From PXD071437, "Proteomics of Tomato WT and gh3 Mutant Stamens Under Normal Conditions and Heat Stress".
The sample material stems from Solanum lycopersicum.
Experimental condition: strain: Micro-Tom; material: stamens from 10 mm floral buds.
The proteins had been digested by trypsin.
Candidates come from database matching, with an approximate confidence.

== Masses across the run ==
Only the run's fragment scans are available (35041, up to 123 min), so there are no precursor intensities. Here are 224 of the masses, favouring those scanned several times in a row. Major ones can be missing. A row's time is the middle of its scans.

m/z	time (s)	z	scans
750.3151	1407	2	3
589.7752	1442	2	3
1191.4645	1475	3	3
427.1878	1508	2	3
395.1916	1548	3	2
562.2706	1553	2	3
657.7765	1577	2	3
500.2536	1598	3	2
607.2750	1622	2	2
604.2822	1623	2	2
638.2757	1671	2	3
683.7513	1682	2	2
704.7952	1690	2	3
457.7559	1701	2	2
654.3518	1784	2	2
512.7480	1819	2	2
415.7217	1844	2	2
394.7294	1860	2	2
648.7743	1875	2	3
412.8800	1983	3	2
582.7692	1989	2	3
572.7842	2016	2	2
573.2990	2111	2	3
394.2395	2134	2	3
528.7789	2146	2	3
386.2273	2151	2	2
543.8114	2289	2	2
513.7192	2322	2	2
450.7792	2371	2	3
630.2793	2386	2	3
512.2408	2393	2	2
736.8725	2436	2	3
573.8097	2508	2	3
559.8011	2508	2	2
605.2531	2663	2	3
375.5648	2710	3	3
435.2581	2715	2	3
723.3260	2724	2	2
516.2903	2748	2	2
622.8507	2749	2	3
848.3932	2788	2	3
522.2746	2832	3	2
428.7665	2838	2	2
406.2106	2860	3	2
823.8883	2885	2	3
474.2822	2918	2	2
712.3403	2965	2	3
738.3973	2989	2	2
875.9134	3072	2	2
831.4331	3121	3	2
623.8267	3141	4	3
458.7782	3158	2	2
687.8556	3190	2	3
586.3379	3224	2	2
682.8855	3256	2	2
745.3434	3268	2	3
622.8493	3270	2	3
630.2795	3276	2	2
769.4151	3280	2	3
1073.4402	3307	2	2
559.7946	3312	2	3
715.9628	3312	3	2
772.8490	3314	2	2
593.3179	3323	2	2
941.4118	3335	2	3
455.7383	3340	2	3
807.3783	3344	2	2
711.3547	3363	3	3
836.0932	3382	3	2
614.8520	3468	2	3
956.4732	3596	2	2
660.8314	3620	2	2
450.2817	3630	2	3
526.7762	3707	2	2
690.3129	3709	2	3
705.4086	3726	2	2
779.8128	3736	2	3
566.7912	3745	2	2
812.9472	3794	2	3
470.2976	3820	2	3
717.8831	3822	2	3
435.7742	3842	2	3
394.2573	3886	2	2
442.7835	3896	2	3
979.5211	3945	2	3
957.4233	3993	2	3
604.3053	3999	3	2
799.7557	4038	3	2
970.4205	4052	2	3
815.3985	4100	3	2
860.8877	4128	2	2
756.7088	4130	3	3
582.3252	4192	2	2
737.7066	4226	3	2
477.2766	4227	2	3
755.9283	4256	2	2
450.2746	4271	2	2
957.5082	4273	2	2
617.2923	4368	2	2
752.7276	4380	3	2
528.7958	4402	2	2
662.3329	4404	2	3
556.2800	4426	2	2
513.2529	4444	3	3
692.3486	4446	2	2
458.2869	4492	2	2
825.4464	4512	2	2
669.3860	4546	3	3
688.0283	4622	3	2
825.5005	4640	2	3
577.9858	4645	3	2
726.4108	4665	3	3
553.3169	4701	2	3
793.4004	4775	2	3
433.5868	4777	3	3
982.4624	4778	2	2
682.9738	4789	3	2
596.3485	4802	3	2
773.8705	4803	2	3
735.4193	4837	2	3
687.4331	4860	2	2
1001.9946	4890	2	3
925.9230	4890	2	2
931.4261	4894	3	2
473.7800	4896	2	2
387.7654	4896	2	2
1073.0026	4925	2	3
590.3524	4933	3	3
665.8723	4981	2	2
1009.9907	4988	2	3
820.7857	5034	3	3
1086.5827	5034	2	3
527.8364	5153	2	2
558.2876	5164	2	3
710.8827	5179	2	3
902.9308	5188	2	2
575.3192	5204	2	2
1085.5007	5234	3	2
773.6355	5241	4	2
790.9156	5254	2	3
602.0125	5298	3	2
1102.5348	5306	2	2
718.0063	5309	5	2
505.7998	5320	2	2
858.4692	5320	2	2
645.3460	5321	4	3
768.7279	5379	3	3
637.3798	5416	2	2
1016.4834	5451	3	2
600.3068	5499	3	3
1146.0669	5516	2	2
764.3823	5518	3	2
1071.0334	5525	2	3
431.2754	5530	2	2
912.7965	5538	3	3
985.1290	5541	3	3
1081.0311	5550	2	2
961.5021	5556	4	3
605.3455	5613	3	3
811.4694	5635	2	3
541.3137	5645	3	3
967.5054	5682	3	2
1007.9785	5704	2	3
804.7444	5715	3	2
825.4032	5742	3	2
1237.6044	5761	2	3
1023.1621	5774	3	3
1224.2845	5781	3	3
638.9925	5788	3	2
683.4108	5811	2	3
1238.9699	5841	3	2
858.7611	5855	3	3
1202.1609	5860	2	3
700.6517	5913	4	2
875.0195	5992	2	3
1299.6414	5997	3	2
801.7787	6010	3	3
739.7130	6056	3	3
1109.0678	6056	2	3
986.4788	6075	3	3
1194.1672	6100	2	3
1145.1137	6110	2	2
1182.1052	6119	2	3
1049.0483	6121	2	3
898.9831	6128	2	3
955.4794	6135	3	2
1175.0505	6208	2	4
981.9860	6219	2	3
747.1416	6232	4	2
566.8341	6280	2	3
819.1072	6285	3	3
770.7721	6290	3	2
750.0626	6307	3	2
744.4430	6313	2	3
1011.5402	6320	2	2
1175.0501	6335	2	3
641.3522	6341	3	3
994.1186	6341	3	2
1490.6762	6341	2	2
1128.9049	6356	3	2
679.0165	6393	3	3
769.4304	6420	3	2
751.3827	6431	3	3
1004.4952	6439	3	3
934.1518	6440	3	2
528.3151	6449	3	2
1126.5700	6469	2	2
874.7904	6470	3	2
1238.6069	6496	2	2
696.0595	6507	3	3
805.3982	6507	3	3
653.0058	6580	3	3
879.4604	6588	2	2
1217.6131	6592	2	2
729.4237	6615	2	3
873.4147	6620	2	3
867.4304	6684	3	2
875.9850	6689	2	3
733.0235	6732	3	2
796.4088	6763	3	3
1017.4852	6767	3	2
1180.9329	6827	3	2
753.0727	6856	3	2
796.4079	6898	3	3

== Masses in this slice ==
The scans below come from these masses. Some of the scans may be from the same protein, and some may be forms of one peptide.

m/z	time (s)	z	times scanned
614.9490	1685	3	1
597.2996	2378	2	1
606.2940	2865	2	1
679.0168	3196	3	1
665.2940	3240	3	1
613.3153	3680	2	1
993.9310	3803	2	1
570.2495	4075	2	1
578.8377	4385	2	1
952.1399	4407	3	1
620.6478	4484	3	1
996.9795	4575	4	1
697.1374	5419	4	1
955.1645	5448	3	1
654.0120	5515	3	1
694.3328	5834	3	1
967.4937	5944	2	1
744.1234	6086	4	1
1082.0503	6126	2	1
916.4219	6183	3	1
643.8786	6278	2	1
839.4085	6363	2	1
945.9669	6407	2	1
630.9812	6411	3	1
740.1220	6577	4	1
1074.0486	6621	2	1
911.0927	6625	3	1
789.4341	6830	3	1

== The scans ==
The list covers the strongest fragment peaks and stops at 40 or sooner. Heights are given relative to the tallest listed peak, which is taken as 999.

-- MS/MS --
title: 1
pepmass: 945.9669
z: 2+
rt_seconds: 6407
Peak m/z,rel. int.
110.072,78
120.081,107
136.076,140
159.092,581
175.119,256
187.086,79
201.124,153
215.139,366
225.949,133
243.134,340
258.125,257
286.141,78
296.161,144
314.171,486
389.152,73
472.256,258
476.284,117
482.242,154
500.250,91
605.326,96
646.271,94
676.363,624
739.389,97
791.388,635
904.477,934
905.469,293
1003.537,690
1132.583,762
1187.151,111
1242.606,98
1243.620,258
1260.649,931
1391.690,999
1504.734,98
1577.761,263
Fragment ions: y1 +R (175.12), y4 +TSL (476.28), y5 +E (605.33), y6 +A (676.36), y7 +D (791.39), y8 +L (904.48), y9 +V (1003.54), y10 +E (1132.58), y11 +Q (1260.65), y12 +M (1391.69), y13 +W (1577.76), b2 +EI (243.13), b3 +A (314.17), b4 +W (500.25), y11-17 (1243.62), b3-18 (296.16), b4-18 (482.24), a2 (215.14), a4 (472.26), SL internal (201.12), AW internal (258.13), MQE internal (389.15), imm. W (159.09)
Rank 1: EIAWMQEVLDAETSLR (prob. 0.99)

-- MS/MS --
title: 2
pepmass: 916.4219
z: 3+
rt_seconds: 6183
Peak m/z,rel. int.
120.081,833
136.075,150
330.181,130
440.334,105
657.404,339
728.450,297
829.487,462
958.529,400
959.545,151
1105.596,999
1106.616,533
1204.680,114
Fragment ions: y6 (657.40), y7 +A (728.45), y8 +T (829.49), y9 +E (958.53), y10 +F (1105.60), y11 +V (1204.68), b3-18 (330.18), imm. F (120.08)
Rank 1: FSLADAGDGM[Oxidation]DDANFVFETANAAILR (prob. 0.60); alternatively another sequence or form (prob. 0.40)

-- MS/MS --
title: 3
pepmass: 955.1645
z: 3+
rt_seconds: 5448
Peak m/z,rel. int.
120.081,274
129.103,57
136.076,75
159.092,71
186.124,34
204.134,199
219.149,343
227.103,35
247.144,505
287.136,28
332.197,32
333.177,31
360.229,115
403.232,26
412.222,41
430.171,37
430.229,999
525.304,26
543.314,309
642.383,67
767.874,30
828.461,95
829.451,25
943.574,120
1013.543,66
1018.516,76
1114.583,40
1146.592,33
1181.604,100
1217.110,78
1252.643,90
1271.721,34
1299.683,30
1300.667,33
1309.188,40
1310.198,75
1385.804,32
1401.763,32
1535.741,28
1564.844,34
Fragment ions: y2 +GK (204.13), y3 +E (333.18), y4 +P (430.23), y5 +L (543.31), y6 +V (642.38), y7 +W (828.46), y9 +NA (1013.54), y10 +T (1114.58), y12 +GQ (1299.68), y21^2 (1181.60), y22^2 +A (1217.11), y23^2 +A (1252.64), y24^2 +L (1309.19), b2 +VF (247.14), b3 +L (360.23), b9 (943.57), b13 (1401.76), b19^2 (1018.52), y1-18 (129.10), y2-18 (186.12), y4-18 (412.22), y5-18 (525.30), y24-17^2 (1300.67), a2 (219.15), PE internal (227.10), GQT internal (287.14), FLA internal (332.20), FLAA internal (403.23), imm. F (120.08), imm. Y (136.08), imm. W (159.09)
Rank 1: VFLAAATLRPETMYGQTNAWVLPEGK (prob. 0.99)

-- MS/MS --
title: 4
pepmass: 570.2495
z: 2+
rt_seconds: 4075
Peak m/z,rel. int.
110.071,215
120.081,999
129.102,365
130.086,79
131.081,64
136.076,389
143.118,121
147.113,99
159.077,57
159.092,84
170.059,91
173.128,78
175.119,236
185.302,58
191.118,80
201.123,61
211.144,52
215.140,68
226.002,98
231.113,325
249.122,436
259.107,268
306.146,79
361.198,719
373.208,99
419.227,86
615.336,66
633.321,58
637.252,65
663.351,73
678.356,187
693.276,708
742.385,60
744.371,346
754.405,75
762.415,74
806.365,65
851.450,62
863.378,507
Fragment ions: y1 +R (175.12), y2 +W (361.20), y5 +GC[Carbamidomethyl]D (693.28), y6 +L (806.37), y7 +G (863.38), b2-18 (259.11), a2 (249.12), a3 (306.15), imm. F (120.08), imm. W (159.09)
Rank 1: EFGLGC[Carbamidomethyl]DWR (prob. 0.99)

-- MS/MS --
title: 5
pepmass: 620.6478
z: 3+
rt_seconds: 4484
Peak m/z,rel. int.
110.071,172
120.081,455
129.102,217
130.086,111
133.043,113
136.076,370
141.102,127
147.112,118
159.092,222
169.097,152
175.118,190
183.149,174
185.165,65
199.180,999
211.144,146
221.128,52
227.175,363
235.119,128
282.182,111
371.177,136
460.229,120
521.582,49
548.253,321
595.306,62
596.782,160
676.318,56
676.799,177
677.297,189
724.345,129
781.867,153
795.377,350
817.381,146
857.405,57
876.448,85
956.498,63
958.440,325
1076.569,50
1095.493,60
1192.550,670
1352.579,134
Fragment ions: y1 +R (175.12), y4 +YAW (595.31), y5 +E (724.35), y6 +A (795.38), y7 +Y (958.44), y8 +H (1095.49), y8^2 (548.25), y9 +P (1192.55), y9^2 (596.78), y10 +C[Carbamidomethyl] (1352.58), y10^2 (676.80), y12^2 +PI (781.87), y13^2 +A (817.38), b2 +LI (227.18), a2 (199.18), AP-28 internal (141.10), AP internal (169.10), PI-28 internal (183.15), PI internal (211.14), PH internal (235.12), IAP internal (282.18), PIC[Carbamidomethyl] internal (371.18), imm. H (110.07), imm. C(cam) (133.04), imm. Y (136.08), imm. W (159.09), y10^2 13C (677.30)
Rank 1: LIAPIC[Carbamidomethyl]PHYAEYAWR (prob. 0.99)

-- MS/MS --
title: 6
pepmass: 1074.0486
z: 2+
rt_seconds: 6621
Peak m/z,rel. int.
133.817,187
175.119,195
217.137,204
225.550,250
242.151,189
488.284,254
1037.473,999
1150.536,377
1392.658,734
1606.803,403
Fragment ions: y1 +R (175.12), y4 +ALE (488.28), y9 (1037.47), y10 +L (1150.54), y12 +EI (1392.66), y14 +TL (1606.80), b2 +QL (242.15)
Rank 1: QLGLETLEILSMTDDALER (prob. 0.90)

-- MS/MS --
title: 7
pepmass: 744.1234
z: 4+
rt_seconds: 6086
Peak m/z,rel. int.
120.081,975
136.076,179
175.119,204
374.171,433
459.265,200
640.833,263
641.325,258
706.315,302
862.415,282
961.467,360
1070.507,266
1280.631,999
Fragment ions: y1 +R (175.12), y6 (706.32), y9 +INH (1070.51), y11 +PI (1280.63), y11^2 (640.83), b7 (862.42), b8 +V (961.47), PFE internal (374.17), imm. F (120.08)
Rank 1: FGVKDEWVM[Oxidation]PFEIVPIINHPDFGDR (prob. 0.90)

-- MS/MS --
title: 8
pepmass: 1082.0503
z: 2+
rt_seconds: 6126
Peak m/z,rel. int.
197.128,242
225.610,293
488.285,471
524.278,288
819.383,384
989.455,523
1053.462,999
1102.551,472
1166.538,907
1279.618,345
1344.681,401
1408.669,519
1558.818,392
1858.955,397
Compared with scan 6, this peptide measures about 16.00 Da heavier. Recurring here: that scan's y4. Shifted by that mass: that scan's y9 to 1053.46, y10 to 1166.54, y12 to 1408.67.
Fragment ions: y4 (488.29), y7 +TDD (819.38), y9 +SM[Oxidation] (1053.46), y10 +L (1166.54), y11 +I (1279.62), y12 +E (1408.67), y9-64 (989.46), b5-17 (524.28)
Rank 1: QLGLETLEILSM[Oxidation]TDDALER (prob. 0.90)

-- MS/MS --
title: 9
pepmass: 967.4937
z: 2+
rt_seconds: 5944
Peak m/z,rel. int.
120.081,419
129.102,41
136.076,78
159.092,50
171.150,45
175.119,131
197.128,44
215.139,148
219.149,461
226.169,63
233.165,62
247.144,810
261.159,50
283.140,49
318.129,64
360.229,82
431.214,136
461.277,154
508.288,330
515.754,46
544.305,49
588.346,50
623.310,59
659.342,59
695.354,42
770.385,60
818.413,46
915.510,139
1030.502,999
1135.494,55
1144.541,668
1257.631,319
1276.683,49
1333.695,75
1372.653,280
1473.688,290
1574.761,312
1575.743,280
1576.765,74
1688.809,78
Fragment ions: y1 +R (175.12), y4 +SFV (508.29), y5 +D (623.31), y6 +F (770.39), y8 +PY (1030.50), y8^2 (515.75), y9 +N (1144.54), y10 +I (1257.63), y11 +D (1372.65), y12 +T (1473.69), y13 +T (1574.76), b2 +VF (247.14), b3 +I (360.23), b4 +T (461.28), b6-18 (659.34), a2 (219.15), IT-18 internal (197.13), IT internal (215.14), FI-28 internal (233.17), FI internal (261.16), TTD internal (318.13), ITTD internal (431.21), imm. F (120.08), imm. Y (136.08)
Rank 1: VFITTDINPYFDSFVR (prob. 0.90)

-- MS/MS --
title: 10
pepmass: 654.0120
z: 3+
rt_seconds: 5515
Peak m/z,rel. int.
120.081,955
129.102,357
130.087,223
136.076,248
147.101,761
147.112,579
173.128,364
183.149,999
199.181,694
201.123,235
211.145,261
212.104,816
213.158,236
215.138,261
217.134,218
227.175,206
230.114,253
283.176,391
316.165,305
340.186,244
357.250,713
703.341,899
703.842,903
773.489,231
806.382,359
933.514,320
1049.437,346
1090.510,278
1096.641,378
Fragment ions: y1 +K (147.11), y3 +PI (357.25), y7 (806.38), y9 +FH (1090.51), y12^2 +PFA (703.34), b3 +GAT (230.11), y1-18 (129.10), y1-17 (130.09), b3-18 (212.10), PFA internal (316.17), imm. F (120.08), y12^2 13C (703.84)
Rank 1: GATVLLPFAFHC[Carbamidomethyl]TGMPIK (prob. 0.90)

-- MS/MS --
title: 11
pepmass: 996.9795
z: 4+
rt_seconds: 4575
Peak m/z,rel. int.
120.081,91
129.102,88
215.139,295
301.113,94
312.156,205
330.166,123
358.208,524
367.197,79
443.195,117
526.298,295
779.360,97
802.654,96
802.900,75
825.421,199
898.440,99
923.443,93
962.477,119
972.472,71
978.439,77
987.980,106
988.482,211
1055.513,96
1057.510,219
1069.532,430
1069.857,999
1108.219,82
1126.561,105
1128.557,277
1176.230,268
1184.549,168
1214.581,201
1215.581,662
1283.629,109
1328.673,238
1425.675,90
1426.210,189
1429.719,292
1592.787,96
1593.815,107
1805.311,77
Fragment ions: y4 (358.21), y6 +PA (526.30), y9 +GNQ (825.42), y11 +TE (1055.51), y12 +E (1184.55), y13 +V (1283.63), y30^3 (1069.53), b3 +EIS (330.17), y1-18 (129.10), y19-17^2 (962.48), b3-18 (312.16), b4-18 (443.20), a2 (215.14), EGN internal (301.11), imm. F (120.08), y30^3 13C (1069.86)
Rank 1: EISMFGNPPVFPAREEENVETEAKVETEGNQPAPGGK (prob. 0.90)

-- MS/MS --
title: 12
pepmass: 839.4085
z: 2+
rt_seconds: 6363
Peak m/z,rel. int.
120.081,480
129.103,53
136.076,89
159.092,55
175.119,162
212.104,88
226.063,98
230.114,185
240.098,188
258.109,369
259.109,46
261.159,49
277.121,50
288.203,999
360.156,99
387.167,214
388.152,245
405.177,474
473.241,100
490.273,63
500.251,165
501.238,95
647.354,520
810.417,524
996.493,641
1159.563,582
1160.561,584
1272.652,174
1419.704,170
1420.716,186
Fragment ions: y1 +R (175.12), y2 +L (288.20), y5 +PFD (647.35), y6 +Y (810.42), y7 +W (996.49), y8 +Y (1159.56), y9 +L (1272.65), y10 +F (1419.70), b2 +QE (258.11), b3 +F (405.18), b2-18 (240.10), b3-18 (387.17), b3-17 (388.15), b4-18 (500.25), b4-17 (501.24), a2 (230.11), EF-18 internal (259.11), FL internal (261.16), EF internal (277.12), PFD internal (360.16), PFDL internal (473.24), imm. F (120.08), imm. Y (136.08), imm. W (159.09), y8 13C (1160.56), y10 13C (1420.72)
Rank 1: QEFLYWYPFDLR picked at isotope +1 (prob. 0.99)

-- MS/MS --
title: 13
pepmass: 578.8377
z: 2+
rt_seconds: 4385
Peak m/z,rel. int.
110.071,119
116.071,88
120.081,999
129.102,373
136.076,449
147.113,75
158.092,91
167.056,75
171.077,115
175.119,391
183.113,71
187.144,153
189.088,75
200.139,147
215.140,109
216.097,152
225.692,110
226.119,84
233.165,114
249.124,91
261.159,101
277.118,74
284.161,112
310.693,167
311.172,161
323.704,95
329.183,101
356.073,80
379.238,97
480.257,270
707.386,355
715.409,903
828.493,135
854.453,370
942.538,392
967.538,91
Fragment ions: y1 +R (175.12), y6 (715.41), y7 +I (828.49), y8 +N (942.54), b2 +LT (215.14), b3 +N (329.18), y1-17 (158.09), b3-18 (311.17), a2 (187.14)
Rank 1: LTNIGQLLER (prob. 0.85); alternatively another sequence or form (prob. 0.15)

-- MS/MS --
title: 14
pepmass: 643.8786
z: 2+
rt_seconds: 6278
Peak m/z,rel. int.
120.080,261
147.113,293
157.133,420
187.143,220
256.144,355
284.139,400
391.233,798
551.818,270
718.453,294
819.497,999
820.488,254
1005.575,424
Fragment ions: y1 +K (147.11), y3 +PF (391.23), y6 +LLT (718.45), y7 +T (819.50), y8 +W (1005.58), y9^2 +P (551.82), a2 (157.13), PW-28 internal (256.14), PW internal (284.14), imm. F (120.08)
Rank 1: AIPWTLLTPFK (prob. 0.99)

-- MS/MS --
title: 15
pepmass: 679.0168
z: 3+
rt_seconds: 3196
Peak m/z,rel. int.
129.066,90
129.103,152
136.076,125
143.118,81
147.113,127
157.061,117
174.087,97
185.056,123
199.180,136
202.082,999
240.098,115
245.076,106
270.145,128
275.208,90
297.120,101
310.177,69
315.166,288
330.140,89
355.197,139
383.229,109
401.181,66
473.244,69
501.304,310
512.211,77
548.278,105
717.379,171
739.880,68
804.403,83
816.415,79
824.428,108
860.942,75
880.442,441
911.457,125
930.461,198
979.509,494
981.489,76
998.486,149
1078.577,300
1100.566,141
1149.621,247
Fragment ions: y1 +K (147.11), y2 +K (275.21), y4 +PE (501.30), y6 +SE (717.38), y7 +Y (880.44), y8 +V (979.51), y9 +V (1078.58), y10 +A (1149.62), y13^2 +SNQ (739.88), y14^2 +E (804.40), y15^2 +L (860.94), b2 +SN (202.08), b3 +L (315.17), y1-18 (129.10), b2-17 (185.06), a2 (174.09), SNQ internal (330.14), PEK internal (355.20), SNQA internal (401.18), imm. Y (136.08)
Rank 1: SNLLESNQAVVYSEPEKK (prob. 0.99)

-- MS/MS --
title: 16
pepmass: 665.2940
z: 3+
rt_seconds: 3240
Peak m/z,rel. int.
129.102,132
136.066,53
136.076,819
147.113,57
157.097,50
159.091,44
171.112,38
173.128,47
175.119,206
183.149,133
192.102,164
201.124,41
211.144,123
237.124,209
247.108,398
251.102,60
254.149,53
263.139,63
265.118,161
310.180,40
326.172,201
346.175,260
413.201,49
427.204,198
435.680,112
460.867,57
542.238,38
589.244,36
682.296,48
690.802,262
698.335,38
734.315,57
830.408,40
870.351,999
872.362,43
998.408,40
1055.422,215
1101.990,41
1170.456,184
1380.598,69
Fragment ions: y1 +R (175.12), y3 +HD (427.20), y4 +D (542.24), y7 +PC[Carbamidomethyl]A (870.35), y7^2 (435.68), y8 +Q (998.41), y9 +G (1055.42), y10 +D (1170.46), y12 +PL (1380.60), y12^2 (690.80), y13^2 +S (734.32), b2 +YT (265.12), y12-17^2 (682.30), b2-18 (247.11), b3-18 (346.18), a2 (237.12), TV-28 internal (173.13), PL-28 internal (183.15), TV internal (201.12), PL internal (211.14), YS internal (251.10), VY internal (263.14), PLD internal (326.17), SPLD internal (413.20), imm. Y (136.08)
Rank 1: YTVYSPLDGQPC[Carbamidomethyl]ADHDR (prob. 0.99)

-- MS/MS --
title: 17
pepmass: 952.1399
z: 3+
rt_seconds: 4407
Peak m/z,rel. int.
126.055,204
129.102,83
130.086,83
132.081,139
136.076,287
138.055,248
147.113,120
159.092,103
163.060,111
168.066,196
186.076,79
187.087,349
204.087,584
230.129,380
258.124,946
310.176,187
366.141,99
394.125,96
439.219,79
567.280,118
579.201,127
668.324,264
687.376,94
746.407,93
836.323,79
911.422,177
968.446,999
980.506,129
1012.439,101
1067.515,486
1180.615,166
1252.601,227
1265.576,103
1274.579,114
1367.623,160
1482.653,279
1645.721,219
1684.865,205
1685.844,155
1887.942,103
Fragment ions: y1 +K (147.11), y8 (1012.44), y10 +YV (1274.58), y1-18 (129.10), y1-17 (130.09), b24-18^2 (1252.60), imm. Y (136.08), imm. W (159.09)
Rank 1: GNANLTSQNKPSVGLVYVDEQYSGWK (prob. 0.55); alternatively another sequence or form (prob. 0.45)
Likely co-fragmented peptide: AWYDDGQVGGWTQEYK (2+), giving b2 (258.12), y2 (310.18), y3 (439.22), y4 (567.28), y5 (668.32), b7 (836.32), y7 (911.42), y8 (968.45), y9 (1067.52), y12 (1367.62), y13 (1482.65), y14 (1645.72)

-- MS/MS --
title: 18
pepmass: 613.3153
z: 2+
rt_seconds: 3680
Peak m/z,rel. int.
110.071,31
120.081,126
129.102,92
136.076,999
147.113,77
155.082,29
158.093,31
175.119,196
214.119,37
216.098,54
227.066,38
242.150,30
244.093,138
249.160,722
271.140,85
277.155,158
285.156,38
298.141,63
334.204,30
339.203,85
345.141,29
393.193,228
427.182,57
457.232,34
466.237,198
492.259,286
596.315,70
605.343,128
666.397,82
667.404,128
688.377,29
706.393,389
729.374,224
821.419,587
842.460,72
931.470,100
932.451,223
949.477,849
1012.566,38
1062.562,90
Fragment ions: y1 +R (175.12), y3 +SM (393.19), y4 +V (492.26), y5 +I (605.34), y6 +T (706.39), y7 +D (821.42), y8 +Q (949.48), y9 +L (1062.56), b2 +YL (277.16), y1-17 (158.09), y6-18 (688.38), y8-18 (931.47), y8-17 (932.45), y8-18^2 (466.24), a2 (249.16), QD-28 internal (216.10), LQ internal (242.15), QD internal (244.09), QDT internal (345.14), imm. Y (136.08)
Rank 1: YLQDTIVSMR (prob. 0.99)

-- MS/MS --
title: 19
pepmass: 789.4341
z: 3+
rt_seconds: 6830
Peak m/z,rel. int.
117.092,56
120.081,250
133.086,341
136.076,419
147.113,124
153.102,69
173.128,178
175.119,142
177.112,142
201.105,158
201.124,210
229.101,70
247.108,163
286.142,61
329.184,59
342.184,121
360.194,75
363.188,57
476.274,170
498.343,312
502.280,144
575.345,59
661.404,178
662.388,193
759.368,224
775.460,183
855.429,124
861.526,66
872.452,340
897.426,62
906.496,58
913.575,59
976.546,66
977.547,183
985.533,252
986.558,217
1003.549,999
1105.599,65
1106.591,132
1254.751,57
Fragment ions: y1 +K (147.11), y3 +TD (363.19), y4 +L (476.27), y5 +V (575.35), y7 +LS (775.46), y8 +M (906.50), y9 +P (1003.55), y9^2 (502.28), b7 (759.37), b8 +I (872.45), b9 +I (985.53), b8-17 (855.43), LS-28 internal (173.13), PM-28 internal (201.11), LS internal (201.12), PM internal (229.10), LPM internal (342.18), imm. F (120.08), imm. Y (136.08)
Rank 1: SPLAFNEIIYTLPMLSVLTDK picked at isotope +1 (prob. 0.90)

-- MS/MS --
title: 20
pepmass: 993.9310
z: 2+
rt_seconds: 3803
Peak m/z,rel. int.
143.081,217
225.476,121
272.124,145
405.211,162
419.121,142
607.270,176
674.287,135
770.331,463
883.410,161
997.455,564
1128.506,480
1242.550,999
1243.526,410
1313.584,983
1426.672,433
Fragment ions: y3 +ETR (405.21), y5 +SD (607.27), y6 +Y (770.33), y7 +L (883.41), y8 +N (997.46), y9 +M (1128.51), y10 +N (1242.55), y11 +A (1313.58), y12 +L (1426.67), b2 +AA (143.08), b3 +E (272.12), b6 +EC[Carbamidomethyl]L (674.29)
Rank 1: AAEEC[Carbamidomethyl]LANMNLYSDETR (prob. 0.99)

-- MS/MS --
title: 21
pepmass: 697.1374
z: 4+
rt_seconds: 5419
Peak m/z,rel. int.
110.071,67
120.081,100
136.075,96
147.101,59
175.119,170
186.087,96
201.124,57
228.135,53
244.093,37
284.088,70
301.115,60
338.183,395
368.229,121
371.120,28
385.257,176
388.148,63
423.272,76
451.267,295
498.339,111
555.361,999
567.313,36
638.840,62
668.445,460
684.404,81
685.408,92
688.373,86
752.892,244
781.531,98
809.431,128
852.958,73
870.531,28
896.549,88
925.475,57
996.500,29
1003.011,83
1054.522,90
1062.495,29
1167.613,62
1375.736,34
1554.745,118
Fragment ions: y1 +R (175.12), y3 +PL (385.26), y4 +L (498.34), y5 +G (555.36), y6 +I (668.45), y7 +L (781.53), y8 +D (896.55), b2 +LS (201.12), b3 +H (338.18), b4 +I (451.27), b11^2 (638.84), b12 +V (1375.74), b12^2 (688.37), b13^2 +E (752.89), b14^2 +L (809.43), b15^2 +S (852.96), b18^2 +GQD (1003.01), y3-17 (368.23), a4 (423.27), GQ internal (186.09), QD internal (244.09), GQD internal (301.12), SGQD internal (388.15), imm. H (110.07)
Rank 1: LSHIPEKPTC[Carbamidomethyl]LVELSGQDLIGLPLR (prob. 0.99)

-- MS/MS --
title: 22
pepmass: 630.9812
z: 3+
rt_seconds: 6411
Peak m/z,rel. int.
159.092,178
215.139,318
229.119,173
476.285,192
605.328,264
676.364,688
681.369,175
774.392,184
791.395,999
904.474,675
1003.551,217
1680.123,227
Same neutral mass as scan 1, in a different charge state and at about the same time. The peaks in common include scan 1's y4, y5, y6, y7, y8 and y9.
Fragment ions: y4 (476.29), y5 +E (605.33), y6 +A (676.36), y7 +D (791.40), y8 +L (904.47), y9 +V (1003.55), a2 (215.14), EV internal (229.12), imm. W (159.09)
Rank 1: EIAWMQEVLDAETSLR (prob. 0.90)

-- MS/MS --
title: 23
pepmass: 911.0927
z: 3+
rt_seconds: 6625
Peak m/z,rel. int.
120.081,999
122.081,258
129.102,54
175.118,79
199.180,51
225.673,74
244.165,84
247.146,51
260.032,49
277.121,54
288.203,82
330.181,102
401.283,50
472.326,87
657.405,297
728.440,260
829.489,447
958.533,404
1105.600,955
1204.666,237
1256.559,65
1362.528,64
Fragment ions: y1 +R (175.12), y2 +L (288.20), y3 +I (401.28), y4 +A (472.33), y6 +NA (657.41), y7 +A (728.44), y8 +T (829.49), y9 +E (958.53), y10 +F (1105.60), y11 +V (1204.67), b3-18 (330.18), b14-18 (1362.53), FV internal (247.15), imm. F (120.08)
Rank 1: FSLADAGDGMDDANFVFETANAAILR (prob. 0.90)

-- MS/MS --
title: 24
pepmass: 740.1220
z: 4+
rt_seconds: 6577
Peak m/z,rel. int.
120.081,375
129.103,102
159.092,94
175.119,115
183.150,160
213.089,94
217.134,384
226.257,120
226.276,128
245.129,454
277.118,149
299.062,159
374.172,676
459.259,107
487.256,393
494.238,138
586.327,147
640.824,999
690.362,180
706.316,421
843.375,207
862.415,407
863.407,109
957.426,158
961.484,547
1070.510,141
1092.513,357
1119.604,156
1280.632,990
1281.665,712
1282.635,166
Relative to scan 7, the neutral mass is about 16.01 Da lighter. Shared peaks include that scan's b7, b8, y1, y6, y9, y11 and y11^2.
Fragment ions: y1 +R (175.12), y4 +FGD (494.24), y6 +PD (706.32), y7 +H (843.38), y8 +N (957.43), y9 +I (1070.51), y11 +PI (1280.63), y11^2 (640.82), y12^2 +V (690.36), b7 (862.42), b8 +V (961.48), b9 +M (1092.51), PD internal (213.09), PF-28 internal (217.13), PF internal (245.13), FE internal (277.12), PFE internal (374.17), PFEI internal (487.26), PFEIV internal (586.33), imm. F (120.08), imm. W (159.09)
Rank 1: FGVKDEWVMPFEIVPIINHPDFGDR (prob. 0.90)

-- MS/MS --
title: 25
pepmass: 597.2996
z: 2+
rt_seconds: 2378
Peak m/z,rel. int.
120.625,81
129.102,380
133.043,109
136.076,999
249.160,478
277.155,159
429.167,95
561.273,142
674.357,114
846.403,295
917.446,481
Fragment ions: y6 (561.27), y7 +I (674.36), y9 +GD (846.40), y10 +A (917.45), b2 +YL (277.16), a2 (249.16), imm. Y (136.08)
Rank 1: YLAGDISGGNAR (prob. 0.90)

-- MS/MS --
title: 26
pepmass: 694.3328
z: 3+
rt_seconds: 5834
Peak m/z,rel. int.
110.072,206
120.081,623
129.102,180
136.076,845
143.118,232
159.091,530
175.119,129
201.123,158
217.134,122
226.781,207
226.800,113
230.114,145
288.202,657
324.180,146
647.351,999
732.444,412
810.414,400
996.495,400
Fragment ions: y1 +R (175.12), y2 +L (288.20), y5 +PFD (647.35), y5^2 (324.18), y6 +Y (810.41), y7 +W (996.50), imm. F (120.08), imm. Y (136.08), imm. W (159.09)
Rank 1: EM[Oxidation]KQEFLYWYPFDLR (prob. 0.90)

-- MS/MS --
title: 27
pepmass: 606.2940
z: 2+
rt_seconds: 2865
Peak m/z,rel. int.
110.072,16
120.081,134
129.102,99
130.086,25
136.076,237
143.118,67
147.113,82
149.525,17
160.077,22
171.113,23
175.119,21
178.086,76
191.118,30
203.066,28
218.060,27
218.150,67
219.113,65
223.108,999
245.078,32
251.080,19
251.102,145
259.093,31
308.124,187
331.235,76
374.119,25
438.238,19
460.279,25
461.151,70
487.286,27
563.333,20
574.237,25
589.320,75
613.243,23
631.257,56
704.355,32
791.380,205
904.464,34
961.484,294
Fragment ions: y1 +K (147.11), y2 +A (218.15), y3 +I (331.24), y4 +E (460.28), y5 +E (589.32), y7 +SD (791.38), y8 +L (904.46), y9 +G (961.48), b2 +SY (251.10), b3 +G (308.12), y1-18 (129.10), y1-17 (130.09), a2 (223.11), GL-28 internal (143.12), GL internal (171.11), SD internal (203.07), DE internal (245.08), EE internal (259.09), DEE internal (374.12), SDEE internal (461.15), imm. Y (136.08)
Rank 1: SYGLSDEEIAK (prob. 0.99)

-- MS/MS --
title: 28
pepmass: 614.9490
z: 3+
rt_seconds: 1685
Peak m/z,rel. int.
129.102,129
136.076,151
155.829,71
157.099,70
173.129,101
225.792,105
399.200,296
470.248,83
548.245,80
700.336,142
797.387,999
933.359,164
Fragment ions: y4 (470.25), y6 +TE (700.34), y7 +P (797.39), y7^2 (399.20), b3^2 +SPK (157.10), b8 (933.36)
Rank 1: SPKEDC[Carbamidomethyl]SEIPTEGHTR (prob. 0.90)

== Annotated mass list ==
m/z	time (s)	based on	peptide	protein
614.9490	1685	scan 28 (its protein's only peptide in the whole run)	SPKEDC[Carbamidomethyl]SEIPTEGHTR	Uncharacterized protein (A0A3Q7F379) (rests on one peptide)
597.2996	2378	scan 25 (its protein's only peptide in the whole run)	YLAGDISGGNAR	Translation initiation factor eIF2B subunit delta (A0A3Q7FXP4) (rests on one peptide)
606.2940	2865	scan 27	SYGLSDEEIAK	leucine--tRNA ligase (A0A3Q7EZK3)
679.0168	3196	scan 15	SNLLESNQAVVYSEPEKK	leucine--tRNA ligase (A0A3Q7EZK3)
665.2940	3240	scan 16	YTVYSPLDGQPC[Carbamidomethyl]ADHDR	leucine--tRNA ligase (A0A3Q7EZK3)
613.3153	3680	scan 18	YLQDTIVSMR	leucine--tRNA ligase (A0A3Q7EZK3)
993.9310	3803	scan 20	AAEEC[Carbamidomethyl]LANMNLYSDETR	leucine--tRNA ligase (A0A3Q7EZK3)
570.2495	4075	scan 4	EFGLGC[Carbamidomethyl]DWR	leucine--tRNA ligase (A0A3Q7EZK3)
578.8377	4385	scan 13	LTNIGQLLER	AMP-dependent synthetase/ligase domain-containing protein (A0A3Q7J8C6)
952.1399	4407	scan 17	GNANLTSQNKPSVGLVYVDEQYSGWK (uncertain)	leucine--tRNA ligase (A0A3Q7EZK3), if the peptide is right
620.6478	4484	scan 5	LIAPIC[Carbamidomethyl]PHYAEYAWR	leucine--tRNA ligase (A0A3Q7EZK3)
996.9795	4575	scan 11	EISMFGNPPVFPAREEENVETEAKVETEGNQPAPGGK	leucine--tRNA ligase (A0A3Q7EZK3)
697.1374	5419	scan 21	LSHIPEKPTC[Carbamidomethyl]LVELSGQDLIGLPLR	leucine--tRNA ligase (A0A3Q7EZK3)
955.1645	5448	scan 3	VFLAAATLRPETMYGQTNAWVLPEGK	leucine--tRNA ligase (A0A3Q7EZK3)
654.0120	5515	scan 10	GATVLLPFAFHC[Carbamidomethyl]TGMPIK	leucine--tRNA ligase (A0A3Q7EZK3)
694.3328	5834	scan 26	EM[Oxidation]KQEFLYWYPFDLR	leucine--tRNA ligase (A0A3Q7EZK3)
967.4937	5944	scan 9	VFITTDINPYFDSFVR	leucine--tRNA ligase (A0A3Q7EZK3)
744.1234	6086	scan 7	FGVKDEWVM[Oxidation]PFEIVPIINHPDFGDR	leucine--tRNA ligase (A0A3Q7EZK3)
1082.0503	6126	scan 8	QLGLETLEILSM[Oxidation]TDDALER	leucine--tRNA ligase (A0A3Q7EZK3)
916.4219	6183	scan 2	FSLADAGDGM[Oxidation]DDANFVFETANAAILR (uncertain)	leucine--tRNA ligase (A0A3Q7EZK3), if the peptide is right
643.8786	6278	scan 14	AIPWTLLTPFK	AMP-dependent synthetase/ligase domain-containing protein (A0A3Q7J8C6)
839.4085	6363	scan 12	QEFLYWYPFDLR picked at isotope +1	leucine--tRNA ligase (A0A3Q7EZK3)
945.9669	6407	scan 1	EIAWMQEVLDAETSLR	leucine--tRNA ligase (A0A3Q7EZK3)
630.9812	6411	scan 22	EIAWMQEVLDAETSLR	leucine--tRNA ligase (A0A3Q7EZK3)
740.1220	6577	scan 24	FGVKDEWVMPFEIVPIINHPDFGDR	leucine--tRNA ligase (A0A3Q7EZK3)
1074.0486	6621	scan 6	QLGLETLEILSMTDDALER	leucine--tRNA ligase (A0A3Q7EZK3)
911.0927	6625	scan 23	FSLADAGDGMDDANFVFETANAAILR	leucine--tRNA ligase (A0A3Q7EZK3)
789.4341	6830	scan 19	SPLAFNEIIYTLPMLSVLTDK picked at isotope +1	leucine--tRNA ligase (A0A3Q7EZK3)

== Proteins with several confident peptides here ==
- Scans 1, 3, 4, 5, 6, 7, 8, 9, 10, 11, 12, 15, 16, 18, 19, 20, 21, 22, 23, 24, 26 and 27: 19 peptides of leucine--tRNA ligase (LOC101260692, A0A3Q7EZK3). These scans cover residues 82-99, 108-144, 168-178, 199-207, 209-224, 242-258, 292-317, 344-389, 421-445, 501-518, 547-563, 660-674, 742-767, 771-786, 860-874, 904-913 and 1038-1056 of its 1079 residues. Scans 2 and 17 may belong here too.
- Scans 13 and 14: 2 peptides of AMP-dependent synthetase/ligase domain-containing protein (LOC101262391, A0A3Q7J8C6). These scans cover residues 93-102 and 367-377 of its 722 residues.